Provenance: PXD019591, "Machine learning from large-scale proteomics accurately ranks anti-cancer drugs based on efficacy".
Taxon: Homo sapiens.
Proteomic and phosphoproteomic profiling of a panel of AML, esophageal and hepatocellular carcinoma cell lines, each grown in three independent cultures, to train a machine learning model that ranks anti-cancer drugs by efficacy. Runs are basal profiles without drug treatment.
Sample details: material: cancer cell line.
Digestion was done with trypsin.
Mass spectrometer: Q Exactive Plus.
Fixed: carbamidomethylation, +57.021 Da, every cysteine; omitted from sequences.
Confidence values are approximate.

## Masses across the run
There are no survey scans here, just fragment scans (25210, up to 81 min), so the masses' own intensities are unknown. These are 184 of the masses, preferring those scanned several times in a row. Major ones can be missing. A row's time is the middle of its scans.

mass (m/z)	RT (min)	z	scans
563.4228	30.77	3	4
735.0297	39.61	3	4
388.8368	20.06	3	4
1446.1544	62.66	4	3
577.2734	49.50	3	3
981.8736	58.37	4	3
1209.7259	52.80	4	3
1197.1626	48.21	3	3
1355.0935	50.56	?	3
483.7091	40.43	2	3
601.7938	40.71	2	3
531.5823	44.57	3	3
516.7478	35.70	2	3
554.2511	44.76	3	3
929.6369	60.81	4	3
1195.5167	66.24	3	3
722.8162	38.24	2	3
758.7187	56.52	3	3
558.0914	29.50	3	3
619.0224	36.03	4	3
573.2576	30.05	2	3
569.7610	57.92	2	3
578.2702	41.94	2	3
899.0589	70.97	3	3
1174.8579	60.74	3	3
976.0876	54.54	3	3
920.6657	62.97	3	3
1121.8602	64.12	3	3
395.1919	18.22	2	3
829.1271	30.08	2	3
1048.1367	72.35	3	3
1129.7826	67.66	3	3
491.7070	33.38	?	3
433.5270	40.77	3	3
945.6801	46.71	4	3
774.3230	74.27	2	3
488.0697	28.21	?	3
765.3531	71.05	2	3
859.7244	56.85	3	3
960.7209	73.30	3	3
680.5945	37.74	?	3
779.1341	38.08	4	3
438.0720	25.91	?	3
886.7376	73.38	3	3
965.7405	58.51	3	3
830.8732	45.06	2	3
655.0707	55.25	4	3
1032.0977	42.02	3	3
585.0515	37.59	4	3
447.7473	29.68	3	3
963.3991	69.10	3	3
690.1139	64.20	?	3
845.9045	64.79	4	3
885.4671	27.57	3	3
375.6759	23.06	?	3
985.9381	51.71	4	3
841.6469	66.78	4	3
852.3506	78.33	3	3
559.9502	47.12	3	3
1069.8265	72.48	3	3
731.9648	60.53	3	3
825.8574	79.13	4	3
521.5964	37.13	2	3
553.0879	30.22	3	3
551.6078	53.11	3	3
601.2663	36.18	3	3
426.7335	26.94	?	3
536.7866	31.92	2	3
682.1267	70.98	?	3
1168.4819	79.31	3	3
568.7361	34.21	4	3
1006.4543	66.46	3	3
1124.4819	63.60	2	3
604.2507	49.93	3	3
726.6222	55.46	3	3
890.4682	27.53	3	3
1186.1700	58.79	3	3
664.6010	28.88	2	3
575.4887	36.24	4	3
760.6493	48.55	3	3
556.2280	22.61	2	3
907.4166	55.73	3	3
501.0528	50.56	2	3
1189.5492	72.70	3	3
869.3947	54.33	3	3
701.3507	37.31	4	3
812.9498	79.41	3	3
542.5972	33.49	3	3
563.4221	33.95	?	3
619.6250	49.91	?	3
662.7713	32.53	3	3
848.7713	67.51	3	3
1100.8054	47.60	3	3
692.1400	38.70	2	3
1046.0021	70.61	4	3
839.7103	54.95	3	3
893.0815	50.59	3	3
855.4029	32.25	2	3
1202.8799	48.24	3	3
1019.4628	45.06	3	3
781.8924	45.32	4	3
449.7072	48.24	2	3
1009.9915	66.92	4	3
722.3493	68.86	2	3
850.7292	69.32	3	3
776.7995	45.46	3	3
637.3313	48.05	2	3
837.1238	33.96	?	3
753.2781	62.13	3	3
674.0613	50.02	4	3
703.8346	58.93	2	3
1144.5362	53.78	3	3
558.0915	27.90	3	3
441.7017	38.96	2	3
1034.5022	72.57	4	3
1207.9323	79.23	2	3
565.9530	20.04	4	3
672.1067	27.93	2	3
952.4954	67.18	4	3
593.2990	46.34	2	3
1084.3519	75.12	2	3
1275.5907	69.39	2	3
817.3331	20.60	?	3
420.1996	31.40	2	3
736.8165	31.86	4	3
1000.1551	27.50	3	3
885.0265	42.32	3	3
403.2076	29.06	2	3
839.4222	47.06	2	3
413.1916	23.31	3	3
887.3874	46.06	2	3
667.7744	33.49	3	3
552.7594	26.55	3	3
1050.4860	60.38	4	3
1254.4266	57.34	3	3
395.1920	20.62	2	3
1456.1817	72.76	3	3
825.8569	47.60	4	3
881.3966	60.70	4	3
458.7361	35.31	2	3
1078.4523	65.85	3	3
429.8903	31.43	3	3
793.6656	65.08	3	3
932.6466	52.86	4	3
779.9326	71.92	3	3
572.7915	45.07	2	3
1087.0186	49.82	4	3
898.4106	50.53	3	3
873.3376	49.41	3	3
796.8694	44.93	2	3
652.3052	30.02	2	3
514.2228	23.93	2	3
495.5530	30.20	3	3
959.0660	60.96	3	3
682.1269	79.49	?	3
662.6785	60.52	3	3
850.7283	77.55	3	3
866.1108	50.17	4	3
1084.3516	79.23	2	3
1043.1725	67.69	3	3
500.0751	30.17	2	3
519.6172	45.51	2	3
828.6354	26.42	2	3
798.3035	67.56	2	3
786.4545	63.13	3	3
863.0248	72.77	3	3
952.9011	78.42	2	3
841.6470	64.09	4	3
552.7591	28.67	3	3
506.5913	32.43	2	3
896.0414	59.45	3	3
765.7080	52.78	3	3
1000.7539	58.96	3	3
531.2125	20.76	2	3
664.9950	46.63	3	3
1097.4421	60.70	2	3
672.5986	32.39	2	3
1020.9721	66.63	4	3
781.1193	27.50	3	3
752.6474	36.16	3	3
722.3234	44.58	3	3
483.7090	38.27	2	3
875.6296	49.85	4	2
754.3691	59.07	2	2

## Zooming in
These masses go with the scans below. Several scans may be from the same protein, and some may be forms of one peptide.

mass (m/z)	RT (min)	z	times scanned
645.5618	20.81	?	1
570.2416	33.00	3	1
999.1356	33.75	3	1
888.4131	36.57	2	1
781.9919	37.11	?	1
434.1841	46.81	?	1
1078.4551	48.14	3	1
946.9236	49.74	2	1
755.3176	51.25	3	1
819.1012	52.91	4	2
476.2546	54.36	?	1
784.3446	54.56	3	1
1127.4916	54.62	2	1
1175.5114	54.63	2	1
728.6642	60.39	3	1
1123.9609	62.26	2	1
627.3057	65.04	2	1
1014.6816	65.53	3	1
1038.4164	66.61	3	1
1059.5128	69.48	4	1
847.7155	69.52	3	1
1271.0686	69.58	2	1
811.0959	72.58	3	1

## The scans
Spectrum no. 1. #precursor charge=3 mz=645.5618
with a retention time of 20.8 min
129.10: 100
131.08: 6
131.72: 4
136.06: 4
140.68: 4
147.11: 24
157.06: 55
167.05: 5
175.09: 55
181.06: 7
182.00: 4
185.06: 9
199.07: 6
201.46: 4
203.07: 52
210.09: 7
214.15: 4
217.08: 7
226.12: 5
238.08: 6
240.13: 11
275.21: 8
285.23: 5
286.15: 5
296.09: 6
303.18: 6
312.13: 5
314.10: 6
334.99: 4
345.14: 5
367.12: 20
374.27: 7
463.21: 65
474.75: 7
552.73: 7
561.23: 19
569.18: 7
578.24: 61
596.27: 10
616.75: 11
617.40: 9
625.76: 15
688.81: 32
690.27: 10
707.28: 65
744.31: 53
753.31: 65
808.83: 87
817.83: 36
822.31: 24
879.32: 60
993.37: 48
First choice: SDES(+79.97)GEEKNGDEDCQR
Posterior probability: 0.99
Source protein: La-related protein 1 (LARP1, Q6PKG0)
Explained peaks: 185.06 -> b2-H2O; 203.07 -> b2; 286.15 -> y2-NH3; 303.18 -> y2; 314.10 -> b3-H2O; 345.14 -> y5-H2O²⁺; 463.21 -> y3; 552.73 -> y9-NH3²⁺; 561.23 -> y9²⁺; 578.24 -> y4; 616.75 -> y10-H2O²⁺; 625.76 -> y10²⁺; 690.27 -> y11²⁺; 707.28 -> y5; 753.31 -> y13-H3PO4²⁺; 817.83 -> y14-H3PO4²⁺; 822.31 -> y6; 879.32 -> y7; 993.37 -> y8

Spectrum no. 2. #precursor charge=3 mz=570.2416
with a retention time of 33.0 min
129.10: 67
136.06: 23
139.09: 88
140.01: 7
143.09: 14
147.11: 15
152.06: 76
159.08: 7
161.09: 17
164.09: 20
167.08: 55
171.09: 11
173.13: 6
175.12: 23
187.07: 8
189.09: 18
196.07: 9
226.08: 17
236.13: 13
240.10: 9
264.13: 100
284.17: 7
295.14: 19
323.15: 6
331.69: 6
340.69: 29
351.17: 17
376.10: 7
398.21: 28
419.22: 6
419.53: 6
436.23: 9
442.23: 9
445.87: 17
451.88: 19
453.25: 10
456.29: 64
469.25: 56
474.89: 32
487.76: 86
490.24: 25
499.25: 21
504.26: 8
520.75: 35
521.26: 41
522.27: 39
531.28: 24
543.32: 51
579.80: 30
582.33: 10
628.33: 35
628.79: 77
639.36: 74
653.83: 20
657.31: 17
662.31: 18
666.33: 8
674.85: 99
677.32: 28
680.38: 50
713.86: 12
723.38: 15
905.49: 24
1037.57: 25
First choice: TSS(+79.97)PPSS(+79.97)PQHSPALR
Posterior probability: 0.90
Source protein: PR domain zinc finger protein 2 (PRDM2, Q13029)
Explained peaks: 161.09 -> a2; 175.12 -> y1; 189.09 -> b2; 331.69 -> y6-H2O²⁺; 340.69 -> y6²⁺; 451.88 -> y12³⁺; 453.25 -> y8²⁺; 456.29 -> y4; 487.76 -> y9-H3PO4²⁺; 531.28 -> y10-H3PO4²⁺; 543.32 -> y5; 579.80 -> y11-H3PO4²⁺; 628.33 -> y12-H3PO4²⁺; 628.79 -> y11²⁺; 677.32 -> y12²⁺; 680.38 -> y6; 905.49 -> y8

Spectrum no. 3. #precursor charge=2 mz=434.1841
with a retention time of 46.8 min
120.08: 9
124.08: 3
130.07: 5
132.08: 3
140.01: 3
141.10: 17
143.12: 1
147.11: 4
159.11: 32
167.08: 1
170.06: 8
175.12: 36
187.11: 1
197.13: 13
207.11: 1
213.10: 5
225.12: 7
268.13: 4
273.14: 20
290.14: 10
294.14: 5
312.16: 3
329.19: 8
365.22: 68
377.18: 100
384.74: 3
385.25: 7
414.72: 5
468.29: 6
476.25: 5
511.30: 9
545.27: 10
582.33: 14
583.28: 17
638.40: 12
First choice: (-17.03)-QLS(+79.97)VSDR
Posterior probability: 0.99
Source protein: Ubiquitin carboxyl-terminal hydrolase 24 (USP24, Q9UPU5)
Explained peaks: 175.12 -> y1; 187.11 -> int(VS); 197.13 -> a2; 207.11 -> b2-H2O; 225.12 -> b2; 273.14 -> y5-H3PO4²⁺; 290.14 -> y2; 294.14 -> b3-H3PO4; 377.18 -> y3; 476.25 -> y4; 545.27 -> y5-H3PO4

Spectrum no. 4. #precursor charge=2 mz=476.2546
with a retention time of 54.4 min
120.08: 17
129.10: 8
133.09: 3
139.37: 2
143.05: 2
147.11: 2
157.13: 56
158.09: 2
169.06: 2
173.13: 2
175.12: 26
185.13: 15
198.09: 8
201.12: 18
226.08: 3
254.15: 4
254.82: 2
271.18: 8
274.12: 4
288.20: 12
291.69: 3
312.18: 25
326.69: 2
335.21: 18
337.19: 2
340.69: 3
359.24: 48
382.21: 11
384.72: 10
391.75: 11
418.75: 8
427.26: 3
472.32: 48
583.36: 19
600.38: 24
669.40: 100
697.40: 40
First choice: ALS(+79.97)QLALR
Posterior probability: 0.99
Source protein: DNA replication factor Cdt1 (CDT1, Q9H211)
Explained peaks: 157.13 -> a2; 158.09 -> y1-NH3; 175.12 -> y1; 185.13 -> b2; 254.15 -> b3-H3PO4; 271.18 -> y2-NH3; 288.20 -> y2; 335.21 -> y6-H3PO4²⁺; 359.24 -> y3; 382.21 -> b4-H3PO4; 391.75 -> y7-H3PO4²⁺; 427.26 -> p-H3PO4²⁺; 472.32 -> y4; 583.36 -> y5-NH3; 600.38 -> y5; 669.40 -> y6-H3PO4

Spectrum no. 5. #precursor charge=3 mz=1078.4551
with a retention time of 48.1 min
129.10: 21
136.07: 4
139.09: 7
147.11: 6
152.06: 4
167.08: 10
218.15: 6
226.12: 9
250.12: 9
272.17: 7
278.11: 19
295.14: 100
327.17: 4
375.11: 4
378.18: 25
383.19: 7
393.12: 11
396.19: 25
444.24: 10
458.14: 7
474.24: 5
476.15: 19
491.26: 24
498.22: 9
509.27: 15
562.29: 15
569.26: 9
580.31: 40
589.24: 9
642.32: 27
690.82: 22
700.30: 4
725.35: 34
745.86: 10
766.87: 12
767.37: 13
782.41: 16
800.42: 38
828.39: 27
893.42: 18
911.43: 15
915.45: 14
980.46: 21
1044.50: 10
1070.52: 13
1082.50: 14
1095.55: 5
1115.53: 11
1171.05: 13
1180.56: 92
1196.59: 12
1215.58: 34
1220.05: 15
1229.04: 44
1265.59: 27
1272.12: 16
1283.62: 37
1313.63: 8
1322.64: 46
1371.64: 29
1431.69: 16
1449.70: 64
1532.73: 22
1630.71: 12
First choice: S(+79.97)PQTLAPVGEDAMKT(+79.97)PS(+79.97)PAAEDAREPEAK
Posterior probability: 0.99
Source protein: Symplekin (SYMPK, Q92797)
Explained peaks: 129.10 -> y1-H2O; 147.11 -> y1; 167.08 -> b2-H3PO4; 218.15 -> y2; 226.12 -> int(PQ); 295.14 -> b3-H3PO4; 327.17 -> int(PQT); 375.11 -> b3-H2O; 383.19 -> int(PVGE); 393.12 -> b3; 396.19 -> b4-H3PO4; 444.24 -> y4; 476.15 -> b4-H2O; 498.22 -> int(PVGED); 509.27 -> b5-H3PO4; 569.26 -> int(PVGEDA); 580.31 -> b6-H3PO4; 589.24 -> b5-H2O; 642.32 -> y12²⁺; 725.35 -> y14-H3PO4²⁺; 782.41 -> y7-H2O; 800.42 -> y7; 915.45 -> y8; 1044.50 -> y9; 1115.53 -> y10; 1283.62 -> y12; 1449.70 -> y14-H3PO4; 1630.71 -> y15-H3PO4

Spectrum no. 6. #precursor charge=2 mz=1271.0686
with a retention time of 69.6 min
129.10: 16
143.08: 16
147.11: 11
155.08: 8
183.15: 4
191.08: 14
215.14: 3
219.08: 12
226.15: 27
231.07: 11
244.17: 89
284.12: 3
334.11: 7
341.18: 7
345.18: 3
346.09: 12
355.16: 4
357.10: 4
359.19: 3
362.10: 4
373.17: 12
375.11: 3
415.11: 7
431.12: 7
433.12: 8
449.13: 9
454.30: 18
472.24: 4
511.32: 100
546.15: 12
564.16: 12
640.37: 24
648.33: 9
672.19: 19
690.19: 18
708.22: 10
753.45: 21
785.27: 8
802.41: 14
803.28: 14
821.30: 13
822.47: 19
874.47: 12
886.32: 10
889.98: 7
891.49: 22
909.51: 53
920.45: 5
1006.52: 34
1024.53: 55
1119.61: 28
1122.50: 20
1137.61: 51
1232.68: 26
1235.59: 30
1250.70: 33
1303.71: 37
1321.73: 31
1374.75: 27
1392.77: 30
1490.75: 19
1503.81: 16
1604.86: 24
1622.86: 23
First choice: SMDDDSGLTEAALLDSS(+79.97)LEGPLPK
Posterior probability: 0.98
Source protein: Symplekin (SYMPK, Q92797)
Explained peaks: 129.10 -> y1-H2O; 143.08 -> int(AA); 147.11 -> y1; 155.08 -> int(GP); 191.08 -> a2; 215.14 -> int(LT); 219.08 -> b2; 226.15 -> y2-H2O; 244.17 -> y2; 284.12 -> int(EGP); 334.11 -> b3; 346.09 -> int(DDD); 359.19 -> int(SGLT); 362.10 -> int(MDD); 373.17 -> int(DSGL); 375.11 -> int(DDSG); 431.12 -> b4-H2O; 433.12 -> int(DDDS); 449.13 -> b4; 454.30 -> y4; 511.32 -> y5; 546.15 -> b5-H2O; 564.16 -> b5; 640.37 -> y6; 708.22 -> b7; 753.45 -> y7; 821.30 -> b8; 822.47 -> y8-H3PO4; 909.51 -> y9-H3PO4; 920.45 -> y8; 1024.53 -> y10-H3PO4; 1122.50 -> y10; 1137.61 -> y11-H3PO4; 1235.59 -> y11; 1250.70 -> y12-H3PO4; 1321.73 -> y13-H3PO4; 1392.77 -> y14-H3PO4; 1490.75 -> y14; 1622.86 -> y16-H3PO4

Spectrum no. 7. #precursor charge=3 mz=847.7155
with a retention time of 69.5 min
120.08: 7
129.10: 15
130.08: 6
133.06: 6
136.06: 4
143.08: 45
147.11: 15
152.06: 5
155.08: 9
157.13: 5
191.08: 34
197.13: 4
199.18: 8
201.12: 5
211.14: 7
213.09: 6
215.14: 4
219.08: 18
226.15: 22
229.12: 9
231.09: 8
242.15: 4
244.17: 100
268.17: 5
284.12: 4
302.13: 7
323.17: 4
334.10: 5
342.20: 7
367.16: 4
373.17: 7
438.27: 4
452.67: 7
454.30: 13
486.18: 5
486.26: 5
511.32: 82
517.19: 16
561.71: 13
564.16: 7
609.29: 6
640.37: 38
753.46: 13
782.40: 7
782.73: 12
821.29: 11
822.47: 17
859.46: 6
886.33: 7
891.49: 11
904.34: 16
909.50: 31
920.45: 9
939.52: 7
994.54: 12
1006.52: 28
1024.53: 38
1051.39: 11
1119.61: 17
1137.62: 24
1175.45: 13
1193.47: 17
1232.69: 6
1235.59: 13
Same neutral mass as scan 6, at another charge and at about the same time. Shared peaks include that scan's y1, y2, y4, y5, y6, y7, y8 and y11.
First choice: SMDDDSGLTEAALLDSS(+79.97)LEGPLPK
Posterior probability: 0.95
Source protein: Symplekin (SYMPK, Q92797)
Explained peaks: 129.10 -> y1-H2O; 130.08 -> y1-NH3; 143.08 -> int(AA); 147.11 -> y1; 155.08 -> int(GP); 191.08 -> a2; 197.13 -> int(LT-H2O); 201.12 -> int(LD-CO); 211.14 -> int(PL); 213.09 -> int(TE-H2O); 215.14 -> int(LT); 219.08 -> b2; 226.15 -> y2-H2O; 229.12 -> int(LD); 231.09 -> int(TE); 244.17 -> y2; 268.17 -> int(GPL); 284.12 -> int(EGP); 302.13 -> int(TEA); 334.10 -> b3; 342.20 -> int(LLD); 373.17 -> int(DSGL); 454.30 -> y4; 511.32 -> y5; 564.16 -> b5; 609.29 -> y11-H2O²⁺; 640.37 -> y6; 753.46 -> y7; 821.29 -> b8; 822.47 -> y8-H3PO4; 904.34 -> b9-H2O; 909.50 -> y9-H3PO4; 920.45 -> y8; 1024.53 -> y10-H3PO4; 1051.39 -> b10; 1137.62 -> y11-H3PO4; 1175.45 -> b12-H2O; 1193.47 -> b12; 1235.59 -> y11

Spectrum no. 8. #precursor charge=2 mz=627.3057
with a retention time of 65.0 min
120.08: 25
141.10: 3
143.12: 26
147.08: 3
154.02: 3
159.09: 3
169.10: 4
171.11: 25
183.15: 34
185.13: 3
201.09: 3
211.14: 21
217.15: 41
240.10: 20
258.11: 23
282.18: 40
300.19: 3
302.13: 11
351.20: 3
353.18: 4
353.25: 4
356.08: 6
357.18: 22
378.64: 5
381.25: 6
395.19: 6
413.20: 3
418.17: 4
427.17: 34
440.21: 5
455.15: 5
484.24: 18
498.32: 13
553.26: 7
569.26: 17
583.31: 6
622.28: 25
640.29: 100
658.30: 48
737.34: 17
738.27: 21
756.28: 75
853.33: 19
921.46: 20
First choice: S(+79.97)STVTEAPIAVV
Posterior probability: 0.45
Other candidates: SS(+79.97)TVTEAPIAVV, probability 0.25; SST(+79.97)VTEAPIAVV, probability 0.10
Positional isomers that this scan does not fully resolve.
Source protein: Serine/threonine-protein kinase Nek9 (NEK9, Q8TD19), if the peptide is right
Explained peaks (best match): 217.15 -> y2; 258.11 -> b3-H3PO4; 282.18 -> int(API); 302.13 -> int(TEA); 356.08 -> b3; 357.18 -> b4-H3PO4; 381.25 -> int(PIAV); 455.15 -> b4; 498.32 -> y5; 658.30 -> b7-H3PO4; 738.27 -> b7-H2O; 756.28 -> b7; 853.33 -> b8

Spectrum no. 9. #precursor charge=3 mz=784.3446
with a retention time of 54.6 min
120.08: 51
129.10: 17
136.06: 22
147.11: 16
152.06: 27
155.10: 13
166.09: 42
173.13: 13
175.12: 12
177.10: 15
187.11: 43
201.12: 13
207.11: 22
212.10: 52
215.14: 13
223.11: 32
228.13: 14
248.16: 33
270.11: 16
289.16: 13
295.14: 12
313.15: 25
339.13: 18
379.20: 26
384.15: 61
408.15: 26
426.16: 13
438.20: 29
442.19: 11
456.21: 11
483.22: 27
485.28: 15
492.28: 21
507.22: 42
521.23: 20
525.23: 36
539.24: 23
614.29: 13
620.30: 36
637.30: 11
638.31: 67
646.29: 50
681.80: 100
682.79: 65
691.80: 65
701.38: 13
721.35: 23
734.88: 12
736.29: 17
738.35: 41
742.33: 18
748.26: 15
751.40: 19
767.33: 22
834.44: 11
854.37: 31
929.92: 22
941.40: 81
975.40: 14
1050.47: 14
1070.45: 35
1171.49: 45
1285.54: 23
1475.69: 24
First choice: LSS(+79.97)DATVLTPNTESSCDLMTK at M+1
Posterior probability: 0.75
Other candidates: LSSDAT(+79.97)VLTPNTESSCDLMTK at M+1, probability 0.10; LS(+79.97)SDATVLTPNTESSCDLMTK at M+1, probability 0.10
Positional isomers that this scan does not fully resolve.
Source protein: AP-1 complex-associated regulatory protein (AP1AR, Q63HQ0)
Explained peaks (best match): 129.10 -> y1-H2O; 147.11 -> y1; 173.13 -> a2; 201.12 -> b2; 248.16 -> y2; 295.14 -> int(TPN-H2O); 313.15 -> int(TPN); 379.20 -> y3; 442.19 -> int(PNTE); 456.21 -> b5-H3PO4; 492.28 -> y4; 682.79 -> y12-H2O²⁺; 691.80 -> y12²⁺; 736.29 -> b7-H2O; 854.37 -> y7; 941.40 -> y8; 1070.45 -> y9; 1171.49 -> y10; 1285.54 -> y11

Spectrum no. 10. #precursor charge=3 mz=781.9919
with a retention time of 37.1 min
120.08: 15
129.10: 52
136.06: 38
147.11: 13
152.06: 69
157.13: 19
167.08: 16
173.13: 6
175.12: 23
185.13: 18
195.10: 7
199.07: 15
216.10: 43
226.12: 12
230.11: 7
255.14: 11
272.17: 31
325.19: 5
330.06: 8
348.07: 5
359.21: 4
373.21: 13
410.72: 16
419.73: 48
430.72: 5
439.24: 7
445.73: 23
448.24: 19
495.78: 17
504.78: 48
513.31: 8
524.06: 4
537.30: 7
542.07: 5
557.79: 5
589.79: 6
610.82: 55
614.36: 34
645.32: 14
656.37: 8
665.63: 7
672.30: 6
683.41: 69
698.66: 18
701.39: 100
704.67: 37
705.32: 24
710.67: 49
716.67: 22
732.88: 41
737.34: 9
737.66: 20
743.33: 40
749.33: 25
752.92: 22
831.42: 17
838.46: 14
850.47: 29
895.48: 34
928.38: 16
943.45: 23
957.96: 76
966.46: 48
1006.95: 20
First choice: TNSS(+79.97)DSERS(+79.97)PDLGHSTQIPR
Posterior probability: 0.45
Other candidates: TNS(+79.97)SDSERS(+79.97)PDLGHSTQIPR, probability 0.40; TNS(+79.97)SDS(+79.97)ERSPDLGHSTQIPR, probability 0.05; TNSS(+79.97)DS(+79.97)ERSPDLGHSTQIPR, probability 0.05
Positional isomers that this scan does not fully resolve.
Source protein: Phosphofurin acidic cluster sorting protein 1 (PACS1, Q6VY07)
Explained peaks (best match): 175.12 -> y1; 199.07 -> b2-NH3; 216.10 -> b2; 255.14 -> y2-NH3; 272.17 -> y2; 410.72 -> y7-H2O²⁺; 419.73 -> y7²⁺; 439.24 -> y8-H2O²⁺; 448.24 -> y8²⁺; 495.78 -> y9-H2O²⁺; 504.78 -> y9²⁺; 513.31 -> y4; 610.82 -> y11²⁺; 614.36 -> y5; 645.32 -> y12-H3PO4²⁺; 701.39 -> y6; 749.33 -> p-H3PO4³⁺; 831.42 -> y15-H3PO4²⁺; 838.46 -> y7; 895.48 -> y8

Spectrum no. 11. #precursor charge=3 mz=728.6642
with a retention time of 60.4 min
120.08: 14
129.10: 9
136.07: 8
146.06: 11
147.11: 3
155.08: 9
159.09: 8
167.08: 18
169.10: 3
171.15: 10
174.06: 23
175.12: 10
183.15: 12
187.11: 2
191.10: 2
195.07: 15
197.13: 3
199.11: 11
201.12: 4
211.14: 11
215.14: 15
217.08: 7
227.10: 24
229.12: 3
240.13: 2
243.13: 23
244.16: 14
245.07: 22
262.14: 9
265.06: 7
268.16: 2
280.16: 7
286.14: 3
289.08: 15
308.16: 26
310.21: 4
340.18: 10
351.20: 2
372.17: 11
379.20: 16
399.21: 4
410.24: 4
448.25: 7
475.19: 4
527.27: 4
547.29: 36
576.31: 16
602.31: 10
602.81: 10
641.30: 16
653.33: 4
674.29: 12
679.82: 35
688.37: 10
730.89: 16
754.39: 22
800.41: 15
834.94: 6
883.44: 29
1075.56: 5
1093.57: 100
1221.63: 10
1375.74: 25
First choice: (+42.01)-MDEPS(+79.97)PLAQPLELNQHSR
Posterior probability: 0.99
Source protein: Acetyl-CoA carboxylase 1 (ACACA, Q13085)
Explained peaks: 146.06 -> a1; 174.06 -> b1; 175.12 -> y1; 191.10 -> y3-H2O²⁺; 289.08 -> b2; 340.18 -> int(PLE); 399.21 -> y3; 410.24 -> int(PLAQ); 475.19 -> int(PS(+79.97)PL); 527.27 -> y4; 547.29 -> y9²⁺; 602.31 -> y10-H2O²⁺; 602.81 -> y10-NH3²⁺; 641.30 -> y5; 674.29 -> int(PS(+79.97)PLAQ); 754.39 -> y6; 834.94 -> y15-H3PO4²⁺; 883.44 -> y7; 1075.56 -> y9-H2O; 1093.57 -> y9; 1221.63 -> y10

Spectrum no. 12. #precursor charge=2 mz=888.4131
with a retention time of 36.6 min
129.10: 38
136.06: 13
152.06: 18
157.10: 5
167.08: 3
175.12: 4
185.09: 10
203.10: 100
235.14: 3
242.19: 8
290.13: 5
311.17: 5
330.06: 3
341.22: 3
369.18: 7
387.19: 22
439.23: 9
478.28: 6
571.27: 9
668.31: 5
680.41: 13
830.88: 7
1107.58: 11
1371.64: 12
First choice: LKPGGVGAPSSSS(+79.97)PSPSPS
Posterior probability: 0.40
Other candidates: LKPGGVGAPSSS(+79.97)SPSPSPS, probability 0.15; LKPGGVGAPSS(+79.97)SSPSPSPS, probability 0.15; LKPGGVGAPS(+79.97)SSSPSPSPS, probability 0.15
Positional isomers that this scan does not fully resolve.
Source protein: Symplekin (SYMPK, Q92797)
Explained peaks (best match): 129.10 -> int(GV-CO); 157.10 -> int(GV); 185.09 -> y2-H2O; 203.10 -> y2; 242.19 -> b2; 290.13 -> y3; 311.17 -> int(PGGV); 369.18 -> y4-H2O; 387.19 -> y4; 439.23 -> int(PGGVGA); 571.27 -> y6; 680.41 -> b8; 1107.58 -> b13-H3PO4; 1371.64 -> b15-H2O

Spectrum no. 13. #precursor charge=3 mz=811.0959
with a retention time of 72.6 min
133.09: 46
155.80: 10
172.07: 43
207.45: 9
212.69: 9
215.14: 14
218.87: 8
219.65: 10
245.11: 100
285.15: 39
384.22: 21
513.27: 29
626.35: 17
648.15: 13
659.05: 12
First choice: (+43.01)-QIVEILTAYASAVGIGTTQVQPE
Posterior probability: 0.40
Source protein: MICOS complex subunit MIC60 (IMMT, Q16891), if the peptide is right
Explained peaks: 172.07 -> b1; 215.14 -> int(LT); 245.11 -> y2; 285.15 -> b2; 384.22 -> b3; 513.27 -> b4; 626.35 -> b5

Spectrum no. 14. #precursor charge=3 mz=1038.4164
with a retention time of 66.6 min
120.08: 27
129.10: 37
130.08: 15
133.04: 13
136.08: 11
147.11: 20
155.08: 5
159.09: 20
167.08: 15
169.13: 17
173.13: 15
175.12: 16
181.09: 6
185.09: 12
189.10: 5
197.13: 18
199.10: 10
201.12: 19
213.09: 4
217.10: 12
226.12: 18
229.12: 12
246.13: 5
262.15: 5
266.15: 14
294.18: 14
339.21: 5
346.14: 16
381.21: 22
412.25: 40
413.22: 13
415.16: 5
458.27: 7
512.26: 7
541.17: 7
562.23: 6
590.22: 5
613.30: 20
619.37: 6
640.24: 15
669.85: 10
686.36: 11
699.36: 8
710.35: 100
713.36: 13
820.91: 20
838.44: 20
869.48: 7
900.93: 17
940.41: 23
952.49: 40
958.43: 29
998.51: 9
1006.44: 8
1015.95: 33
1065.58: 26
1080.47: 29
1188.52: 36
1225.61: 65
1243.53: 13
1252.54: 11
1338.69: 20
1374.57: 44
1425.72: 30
First choice: VPS(+79.97)FES(+79.97)FEDDCSQSLCLNKPTMSFK
Posterior probability: 0.99
Source protein: Protein C-ets-2 (ETS2, P15036)
Explained peaks: 120.08 -> immonium F; 129.10 -> y1-H2O; 130.08 -> y1-NH3; 133.04 -> immonium C(cam); 147.11 -> y1; 169.13 -> a2; 173.13 -> int(SL-CO); 197.13 -> b2; 201.12 -> int(SL); 266.15 -> b3-H3PO4; 294.18 -> y2; 381.21 -> y3; 413.22 -> b4-H3PO4; 512.26 -> y4; 541.17 -> int(PS(+79.97)FE); 613.30 -> y5; 640.24 -> b5; 669.85 -> y11²⁺; 710.35 -> y6; 713.36 -> y12²⁺; 820.91 -> y14²⁺; 838.44 -> y7; 900.93 -> y15²⁺; 952.49 -> y8; 958.43 -> y16²⁺; 1015.95 -> y17²⁺; 1065.58 -> y9; 1080.47 -> y18²⁺; 1188.52 -> y20-H3PO4²⁺; 1225.61 -> y10; 1338.69 -> y11; 1425.72 -> y12

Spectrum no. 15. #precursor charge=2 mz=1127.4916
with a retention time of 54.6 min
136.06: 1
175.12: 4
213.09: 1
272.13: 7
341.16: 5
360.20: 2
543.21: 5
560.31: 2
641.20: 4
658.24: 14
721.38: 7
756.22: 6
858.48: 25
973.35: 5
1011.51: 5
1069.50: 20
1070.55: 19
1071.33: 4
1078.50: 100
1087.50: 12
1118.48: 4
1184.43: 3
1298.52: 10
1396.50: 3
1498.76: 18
First choice: RDS(+79.97)SDDWEIPDGQITVGQR
Posterior probability: 0.90
Other candidates: RDSS(+79.97)DDWEIPDGQITVGQR, probability 0.10
Positional isomers that this scan does not fully resolve.
Source protein: Serine/threonine-protein kinase B-raf (BRAF, P15056)
Explained peaks (best match): 175.12 -> y1; 213.09 -> int(PD); 272.13 -> b2; 341.16 -> b3-H3PO4; 360.20 -> y3; 543.21 -> b5-H3PO4; 560.31 -> y5; 641.20 -> b5; 658.24 -> b6-H3PO4; 756.22 -> b6; 858.48 -> y8; 973.35 -> b8-H3PO4; 1070.55 -> y10; 1071.33 -> b8; 1078.50 -> p-H3PO4²⁺; 1118.48 -> p-H2O²⁺; 1184.43 -> b9; 1298.52 -> b11-H3PO4; 1396.50 -> b11; 1498.76 -> y13

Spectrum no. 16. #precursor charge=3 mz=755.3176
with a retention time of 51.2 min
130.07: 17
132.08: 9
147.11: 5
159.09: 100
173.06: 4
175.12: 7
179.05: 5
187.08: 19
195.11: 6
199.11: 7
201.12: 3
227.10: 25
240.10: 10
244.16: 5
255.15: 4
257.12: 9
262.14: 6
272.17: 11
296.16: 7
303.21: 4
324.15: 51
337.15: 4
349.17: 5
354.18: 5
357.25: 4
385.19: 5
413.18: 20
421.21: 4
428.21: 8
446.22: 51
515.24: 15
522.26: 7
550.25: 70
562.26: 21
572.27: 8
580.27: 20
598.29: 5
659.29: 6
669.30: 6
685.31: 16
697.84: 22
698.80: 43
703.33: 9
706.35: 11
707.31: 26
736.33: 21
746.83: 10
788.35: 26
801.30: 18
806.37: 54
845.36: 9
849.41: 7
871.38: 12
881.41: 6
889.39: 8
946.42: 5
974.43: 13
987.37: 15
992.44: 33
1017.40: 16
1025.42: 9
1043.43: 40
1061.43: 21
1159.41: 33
First choice: QQPPEPEWIGDGESTS(+79.97)PSDK
Posterior probability: 0.95
Source protein: ATP-binding cassette sub-family F member 1 (ABCF1, Q8NE71)
Explained peaks: 147.11 -> y1; 159.09 -> immonium W; 173.06 -> int(GD); 195.11 -> int(PP); 199.11 -> int(PE-CO); 227.10 -> int(PE); 240.10 -> b2-NH3; 257.12 -> b2; 262.14 -> y2; 324.15 -> int(PPE); 337.15 -> b3-NH3; 349.17 -> y3; 354.18 -> b3; 413.18 -> int(PEW); 428.21 -> y4-H2O; 446.22 -> y4; 515.24 -> y5-H3PO4; 550.25 -> int(PPEPE); 562.26 -> b5-H2O; 580.27 -> b5; 703.33 -> y7-H3PO4; 736.33 -> int(PPEPEW); 788.35 -> b7-H2O; 801.30 -> y7; 806.37 -> b7; 889.39 -> y9-H3PO4; 974.43 -> b8-H2O; 987.37 -> y9; 992.44 -> b8; 1061.43 -> y11-H3PO4; 1159.41 -> y11

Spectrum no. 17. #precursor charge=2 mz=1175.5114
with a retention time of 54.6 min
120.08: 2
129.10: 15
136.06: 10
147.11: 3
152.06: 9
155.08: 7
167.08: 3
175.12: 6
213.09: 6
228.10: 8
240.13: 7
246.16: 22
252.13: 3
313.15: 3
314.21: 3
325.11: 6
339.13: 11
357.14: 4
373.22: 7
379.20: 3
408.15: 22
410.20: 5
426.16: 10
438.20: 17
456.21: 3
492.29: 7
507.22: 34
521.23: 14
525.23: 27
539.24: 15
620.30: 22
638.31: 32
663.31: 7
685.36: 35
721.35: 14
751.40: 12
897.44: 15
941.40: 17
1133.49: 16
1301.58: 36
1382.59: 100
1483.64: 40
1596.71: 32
First choice: LSSDAT(+79.97)VLTPNTESSCDLMTK
Posterior probability: 0.35
Other candidates: LSS(+79.97)DATVLTPNTESSCDLMTK, probability 0.30; LS(+79.97)SDATVLTPNTESSCDLMTK, probability 0.25
Positional isomers that this scan does not fully resolve.
Source protein: AP-1 complex-associated regulatory protein (AP1AR, Q63HQ0)
Explained peaks (best match): 129.10 -> y1-H2O; 147.11 -> y1; 313.15 -> int(TPN); 314.21 -> int(VLT); 379.20 -> y3; 456.21 -> b5-H2O; 492.29 -> y4; 941.40 -> y8; 1382.59 -> y12; 1483.64 -> y13; 1596.71 -> y14

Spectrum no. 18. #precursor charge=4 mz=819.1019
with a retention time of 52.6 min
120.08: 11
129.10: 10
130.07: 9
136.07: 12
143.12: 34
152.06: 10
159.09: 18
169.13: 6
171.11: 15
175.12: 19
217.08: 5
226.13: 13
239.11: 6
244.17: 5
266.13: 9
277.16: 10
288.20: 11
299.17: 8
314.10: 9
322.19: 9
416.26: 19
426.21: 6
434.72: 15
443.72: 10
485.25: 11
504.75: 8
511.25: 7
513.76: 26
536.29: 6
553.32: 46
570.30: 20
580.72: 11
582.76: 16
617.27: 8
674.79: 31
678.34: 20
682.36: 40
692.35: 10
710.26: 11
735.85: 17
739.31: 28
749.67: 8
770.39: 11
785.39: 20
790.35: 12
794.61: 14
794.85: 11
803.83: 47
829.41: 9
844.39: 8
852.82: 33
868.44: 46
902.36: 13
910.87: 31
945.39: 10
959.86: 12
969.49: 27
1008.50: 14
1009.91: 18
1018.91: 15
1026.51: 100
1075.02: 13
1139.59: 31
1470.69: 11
First choice: AVQQHQHGYDS(+79.97)DEEVDSELGTWEHQLR
Posterior probability: 0.99
Source protein: SURP and G-patch domain-containing protein 1 (SUGP1, Q8IWZ8)
Explained peaks: 143.12 -> a2; 159.09 -> immonium W; 171.11 -> b2; 175.12 -> y1; 217.08 -> int(SE); 277.16 -> y4²⁺; 288.20 -> y2; 299.17 -> b3; 416.26 -> y3; 426.21 -> y6-NH3²⁺; 434.72 -> y6²⁺; 443.72 -> b8²⁺; 485.25 -> y7²⁺; 504.75 -> y8-H2O²⁺; 513.76 -> y8²⁺; 536.29 -> y4-NH3; 553.32 -> y4; 570.30 -> y9²⁺; 582.76 -> b10²⁺; 617.27 -> b11-H3PO4²⁺; 674.79 -> b12-H3PO4²⁺; 678.34 -> y11²⁺; 682.36 -> y5; 692.35 -> b6; 735.85 -> y12²⁺; 739.31 -> b13-H3PO4²⁺; 785.39 -> y13²⁺; 794.61 -> p-H3PO4⁴⁺; 803.83 -> b14-H3PO4²⁺; 829.41 -> b7; 852.82 -> b14²⁺; 868.44 -> y6; 902.36 -> b15²⁺; 910.87 -> b16-H3PO4²⁺; 959.86 -> b16²⁺; 969.49 -> y7; 1008.50 -> y8-H2O; 1018.91 -> b18-H3PO4²⁺; 1026.51 -> y8; 1139.59 -> y9; 1470.69 -> y12

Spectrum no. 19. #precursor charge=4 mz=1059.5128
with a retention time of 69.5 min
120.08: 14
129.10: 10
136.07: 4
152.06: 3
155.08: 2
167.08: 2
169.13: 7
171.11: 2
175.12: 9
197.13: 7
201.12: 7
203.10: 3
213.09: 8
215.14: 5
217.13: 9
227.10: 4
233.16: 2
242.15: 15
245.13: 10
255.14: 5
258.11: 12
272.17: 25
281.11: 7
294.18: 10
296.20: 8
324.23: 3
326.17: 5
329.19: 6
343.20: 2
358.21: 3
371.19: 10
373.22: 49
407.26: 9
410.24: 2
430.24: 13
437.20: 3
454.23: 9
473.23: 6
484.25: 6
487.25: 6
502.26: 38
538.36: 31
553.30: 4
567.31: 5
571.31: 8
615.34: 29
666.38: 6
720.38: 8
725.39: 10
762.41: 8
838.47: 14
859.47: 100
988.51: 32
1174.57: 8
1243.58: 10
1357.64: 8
First choice: VTIQELTAPLLTTAQAKPGETQEEETNS(+79.97)GEEPFIETPR
Posterior probability: 0.70
Other candidates: VTIQELTAPLLTTAQAKPGETQEEET(+79.97)NSGEEPFIETPR, probability 0.05
Positional isomers that this scan does not fully resolve.
Source protein: Beclin-1 (BECN1, Q14457), if the peptide is right
Explained peaks (best match): 120.08 -> immonium F; 155.08 -> int(PG); 175.12 -> y1; 197.13 -> int(TI-H2O); 201.12 -> b2; 203.10 -> int(TT); 215.14 -> int(TI); 217.13 -> int(PF-CO); 227.10 -> int(EP); 242.15 -> int(IQ); 245.13 -> int(PF); 255.14 -> y2-NH3; 258.11 -> int(QE); 272.17 -> y2; 296.20 -> b3-H2O; 324.23 -> int(PLL); 343.20 -> int(TIQ); 358.21 -> int(PFI); 371.19 -> int(IQE); 373.22 -> y3; 430.24 -> y7²⁺; 484.25 -> y4-H2O; 487.25 -> int(EPFI); 502.26 -> y4; 553.30 -> b5-H2O; 571.31 -> b5; 615.34 -> y5; 666.38 -> b6-H2O; 762.41 -> y6; 838.47 -> b8-H2O; 859.47 -> y7; 988.51 -> y8; 1174.57 -> y10; 1357.64 -> y12-H3PO4

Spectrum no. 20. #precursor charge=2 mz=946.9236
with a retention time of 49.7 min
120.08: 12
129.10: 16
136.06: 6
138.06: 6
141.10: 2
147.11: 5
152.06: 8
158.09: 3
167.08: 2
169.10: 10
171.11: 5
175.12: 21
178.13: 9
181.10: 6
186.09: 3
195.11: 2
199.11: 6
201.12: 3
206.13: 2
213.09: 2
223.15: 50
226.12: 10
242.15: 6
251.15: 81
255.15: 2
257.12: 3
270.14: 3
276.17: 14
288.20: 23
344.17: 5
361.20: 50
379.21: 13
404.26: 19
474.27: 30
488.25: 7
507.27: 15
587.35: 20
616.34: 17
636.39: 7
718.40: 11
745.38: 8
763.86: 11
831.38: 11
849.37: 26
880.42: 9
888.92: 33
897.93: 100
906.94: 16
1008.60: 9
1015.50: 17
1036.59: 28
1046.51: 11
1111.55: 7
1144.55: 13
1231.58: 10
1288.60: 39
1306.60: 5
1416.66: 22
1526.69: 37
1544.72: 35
First choice: HLQQGSES(+79.97)PMMIGELR
Posterior probability: 0.98
Source protein: Ubiquitin carboxyl-terminal hydrolase 24 (USP24, Q9UPU5)
Explained peaks: 158.09 -> y1-NH3; 171.11 -> int(IG); 175.12 -> y1; 186.09 -> int(QG); 223.15 -> a2; 242.15 -> int(LQ); 251.15 -> b2; 257.12 -> int(QQ); 288.20 -> y2; 361.20 -> b3-H2O; 379.21 -> b3; 474.27 -> y4; 507.27 -> b4; 587.35 -> y5; 718.40 -> y6; 897.93 -> p-H3PO4²⁺; 1015.50 -> y9-H3PO4; 1144.55 -> y10-H3PO4; 1231.58 -> y11-H3PO4; 1288.60 -> y12-H3PO4; 1416.66 -> y13-H3PO4; 1544.72 -> y14-H3PO4

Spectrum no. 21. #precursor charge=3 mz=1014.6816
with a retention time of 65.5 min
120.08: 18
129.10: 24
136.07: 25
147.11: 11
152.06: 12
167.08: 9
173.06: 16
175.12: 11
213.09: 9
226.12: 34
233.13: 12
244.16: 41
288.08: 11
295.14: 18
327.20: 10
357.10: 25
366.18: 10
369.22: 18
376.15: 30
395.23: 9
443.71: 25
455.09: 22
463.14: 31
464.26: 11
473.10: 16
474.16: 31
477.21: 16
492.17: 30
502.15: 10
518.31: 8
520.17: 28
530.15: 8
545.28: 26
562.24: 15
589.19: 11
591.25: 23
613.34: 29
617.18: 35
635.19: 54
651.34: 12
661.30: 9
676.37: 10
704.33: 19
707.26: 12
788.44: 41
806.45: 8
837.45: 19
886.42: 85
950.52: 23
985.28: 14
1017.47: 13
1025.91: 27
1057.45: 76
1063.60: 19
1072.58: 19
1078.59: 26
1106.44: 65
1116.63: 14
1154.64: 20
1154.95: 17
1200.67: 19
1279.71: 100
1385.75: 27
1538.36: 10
First choice: DGDS(+79.97)YDPYDFS(+79.97)DTEEEMPQVHT(+79.97)PK
Posterior probability: 0.55
Other candidates: DGDS(+79.97)YDPY(+79.97)DFSDTEEEMPQVHT(+79.97)PK, probability 0.35; DGDS(+79.97)YDPYDFSDT(+79.97)EEEMPQVHT(+79.97)PK, probability 0.05
Positional isomers that this scan does not fully resolve.
Source protein: DNA replication licensing factor MCM3 (MCM3, P25205)
Explained peaks (best match): 120.08 -> immonium F; 129.10 -> y1-H2O; 147.11 -> y1; 173.06 -> b2; 244.16 -> y2; 288.08 -> b3; 327.20 -> y3-H3PO4; 357.10 -> b4-H3PO4; 376.15 -> int(YDP); 443.71 -> y7²⁺; 464.26 -> y4-H3PO4; 520.17 -> b5-H3PO4; 562.24 -> y4; 635.19 -> b6-H3PO4; 661.30 -> y5; 704.33 -> y12-H3PO4²⁺; 788.44 -> y7-H3PO4; 886.42 -> y7; 1106.44 -> y18-H3PO4²⁺

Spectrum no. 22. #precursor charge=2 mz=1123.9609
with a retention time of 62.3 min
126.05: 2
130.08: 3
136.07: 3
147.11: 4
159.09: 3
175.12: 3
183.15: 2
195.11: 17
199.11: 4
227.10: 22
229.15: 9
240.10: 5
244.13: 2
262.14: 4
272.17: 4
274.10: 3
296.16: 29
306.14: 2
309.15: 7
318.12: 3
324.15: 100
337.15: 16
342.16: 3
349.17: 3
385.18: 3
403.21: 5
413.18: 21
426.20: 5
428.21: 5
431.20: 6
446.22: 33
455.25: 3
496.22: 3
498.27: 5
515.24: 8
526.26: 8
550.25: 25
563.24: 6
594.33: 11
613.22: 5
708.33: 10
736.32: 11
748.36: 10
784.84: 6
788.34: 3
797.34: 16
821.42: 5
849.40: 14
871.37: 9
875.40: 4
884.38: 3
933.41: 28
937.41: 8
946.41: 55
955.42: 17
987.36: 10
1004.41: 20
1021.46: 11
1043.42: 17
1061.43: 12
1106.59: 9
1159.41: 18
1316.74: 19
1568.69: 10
Relative to scan 16, the neutral mass is about 17.02 Da lighter. Shared peaks include that scan's y1, y2, y3, y4, y9 and y11. Shifted by that mass: scan 16's b2 to 240.10, b3 to 337.15, b5 to 563.24.
First choice: (-17.03)-QQPPEPEWIGDGESTS(+79.97)PSDK
Posterior probability: 0.98
Source protein: ATP-binding cassette sub-family F member 1 (ABCF1, Q8NE71)
Explained peaks: 147.11 -> y1; 159.09 -> immonium W; 240.10 -> b2; 244.13 -> y2-H2O; 262.14 -> y2; 274.10 -> int(GES); 306.14 -> int(PPE-H2O); 309.15 -> a3; 324.15 -> int(PPE); 337.15 -> b3; 349.17 -> y3; 413.18 -> int(PEW); 428.21 -> y4-H2O; 446.22 -> y4; 515.24 -> y5-H3PO4; 526.26 -> int(PEWI); 550.25 -> int(PPEPE); 563.24 -> b5; 613.22 -> y5; 736.32 -> int(PPEPEW); 955.42 -> y18-H3PO4²⁺; 987.36 -> y9; 1004.41 -> y18²⁺; 1061.43 -> y11-H3PO4; 1159.41 -> y11

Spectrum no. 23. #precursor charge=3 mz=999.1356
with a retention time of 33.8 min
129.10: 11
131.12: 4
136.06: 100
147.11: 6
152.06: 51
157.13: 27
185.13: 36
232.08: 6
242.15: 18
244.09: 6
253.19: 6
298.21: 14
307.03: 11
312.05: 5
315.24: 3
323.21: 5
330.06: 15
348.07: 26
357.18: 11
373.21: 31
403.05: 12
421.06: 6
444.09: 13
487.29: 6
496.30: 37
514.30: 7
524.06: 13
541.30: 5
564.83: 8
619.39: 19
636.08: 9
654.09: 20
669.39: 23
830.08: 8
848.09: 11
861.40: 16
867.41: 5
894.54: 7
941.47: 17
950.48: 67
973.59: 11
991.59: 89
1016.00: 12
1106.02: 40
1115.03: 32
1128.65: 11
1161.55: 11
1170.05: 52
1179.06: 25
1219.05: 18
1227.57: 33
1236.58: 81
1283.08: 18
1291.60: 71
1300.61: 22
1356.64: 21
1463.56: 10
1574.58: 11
First choice: ALIQDQS(+79.97)EEEEEEEKHPPKPAKPEK
Posterior probability: 0.90
Source protein: ATP-binding cassette sub-family F member 1 (ABCF1, Q8NE71)
Explained peaks: 129.10 -> y1-H2O; 147.11 -> y1; 157.13 -> a2; 185.13 -> b2; 242.15 -> y4-H2O²⁺; 244.09 -> int(QD); 298.21 -> b3; 323.21 -> int(PPK); 357.18 -> int(IQD); 373.21 -> y3; 487.29 -> y9-H2O²⁺; 496.30 -> y9²⁺; 541.30 -> b5; 564.83 -> y10²⁺; 619.39 -> int(PPKPAK); 669.39 -> y6; 867.41 -> b8-H3PO4; 894.54 -> y8; 973.59 -> y9-H2O; 991.59 -> y9; 1016.00 -> y17²⁺; 1128.65 -> y10; 1179.06 -> y20-H3PO4²⁺; 1219.05 -> y20-H2O²⁺; 1236.58 -> y21-H3PO4²⁺; 1300.61 -> y22-H3PO4²⁺; 1463.56 -> b12-H2O

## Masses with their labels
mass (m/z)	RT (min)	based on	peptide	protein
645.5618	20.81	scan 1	SDES(+79.97)GEEKNGDEDCQR	LARP1
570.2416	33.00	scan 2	TSS(+79.97)PPSS(+79.97)PQHSPALR	PRDM2
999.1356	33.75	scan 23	ALIQDQS(+79.97)EEEEEEEKHPPKPAKPEK	ABCF1
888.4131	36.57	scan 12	LKPGGVGAPSSSS(+79.97)PSPSPS (site uncertain)	SYMPK
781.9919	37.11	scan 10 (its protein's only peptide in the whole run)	TNSS(+79.97)DSERS(+79.97)PDLGHSTQIPR (site uncertain)	PACS1 (rests on one peptide)
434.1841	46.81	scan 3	(-17.03)-QLS(+79.97)VSDR	USP24
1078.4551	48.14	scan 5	S(+79.97)PQTLAPVGEDAMKT(+79.97)PS(+79.97)PAAEDAREPEAK	SYMPK
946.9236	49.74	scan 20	HLQQGSES(+79.97)PMMIGELR	USP24
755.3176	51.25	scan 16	QQPPEPEWIGDGESTS(+79.97)PSDK	ABCF1
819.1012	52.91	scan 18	AVQQHQHGYDS(+79.97)DEEVDSELGTWEHQLR	SUGP1
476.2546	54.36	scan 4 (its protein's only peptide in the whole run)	ALS(+79.97)QLALR	CDT1 (rests on one peptide)
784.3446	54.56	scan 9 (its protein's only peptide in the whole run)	LSS(+79.97)DATVLTPNTESSCDLMTK at M+1 (site uncertain)	AP1AR (rests on one peptide)
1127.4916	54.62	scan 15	RDS(+79.97)SDDWEIPDGQITVGQR (site uncertain)	BRAF
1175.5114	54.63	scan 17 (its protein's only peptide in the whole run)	LSSDAT(+79.97)VLTPNTESSCDLMTK (site uncertain)	AP1AR (rests on one peptide)
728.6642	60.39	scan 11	(+42.01)-MDEPS(+79.97)PLAQPLELNQHSR	ACACA
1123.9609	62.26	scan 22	(-17.03)-QQPPEPEWIGDGESTS(+79.97)PSDK	ABCF1
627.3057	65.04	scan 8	S(+79.97)STVTEAPIAVV (only a guess)	NEK9, if the peptide is right
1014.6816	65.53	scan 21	DGDS(+79.97)YDPYDFS(+79.97)DTEEEMPQVHT(+79.97)PK (site uncertain)	MCM3
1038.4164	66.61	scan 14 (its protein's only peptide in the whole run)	VPS(+79.97)FES(+79.97)FEDDCSQSLCLNKPTMSFK	ETS2 (rests on one peptide)
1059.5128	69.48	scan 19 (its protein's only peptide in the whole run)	VTIQELTAPLLTTAQAKPGETQEEETNS(+79.97)GEEPFIETPR (uncertain)	BECN1, if the peptide is right (rests on one peptide)
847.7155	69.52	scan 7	SMDDDSGLTEAALLDSS(+79.97)LEGPLPK	SYMPK
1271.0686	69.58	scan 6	SMDDDSGLTEAALLDSS(+79.97)LEGPLPK	SYMPK
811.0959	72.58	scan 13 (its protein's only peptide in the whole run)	(+43.01)-QIVEILTAYASAVGIGTTQVQPE (only a guess)	IMMT, if the peptide is right (rests on one peptide)

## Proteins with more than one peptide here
- Scans 3 and 20: 2 peptides of Ubiquitin carboxyl-terminal hydrolase 24 (USP24, Q9UPU5). These scans cover residues 1297-1303 and 2597-2612 of its 2620 residues.
- Scans 5, 6, 7 and 12: 3 peptides of Symplekin (SYMPK, Q92797). These scans cover residues 1159-1177, 1206-1229 and 1243-1271 of its 1274 residues.
- Scans 16, 22 and 23: 2 peptides of ATP-binding cassette sub-family F member 1 (ABCF1, Q8NE71). These scans cover residues 7-26 and 134-158 of its 845 residues.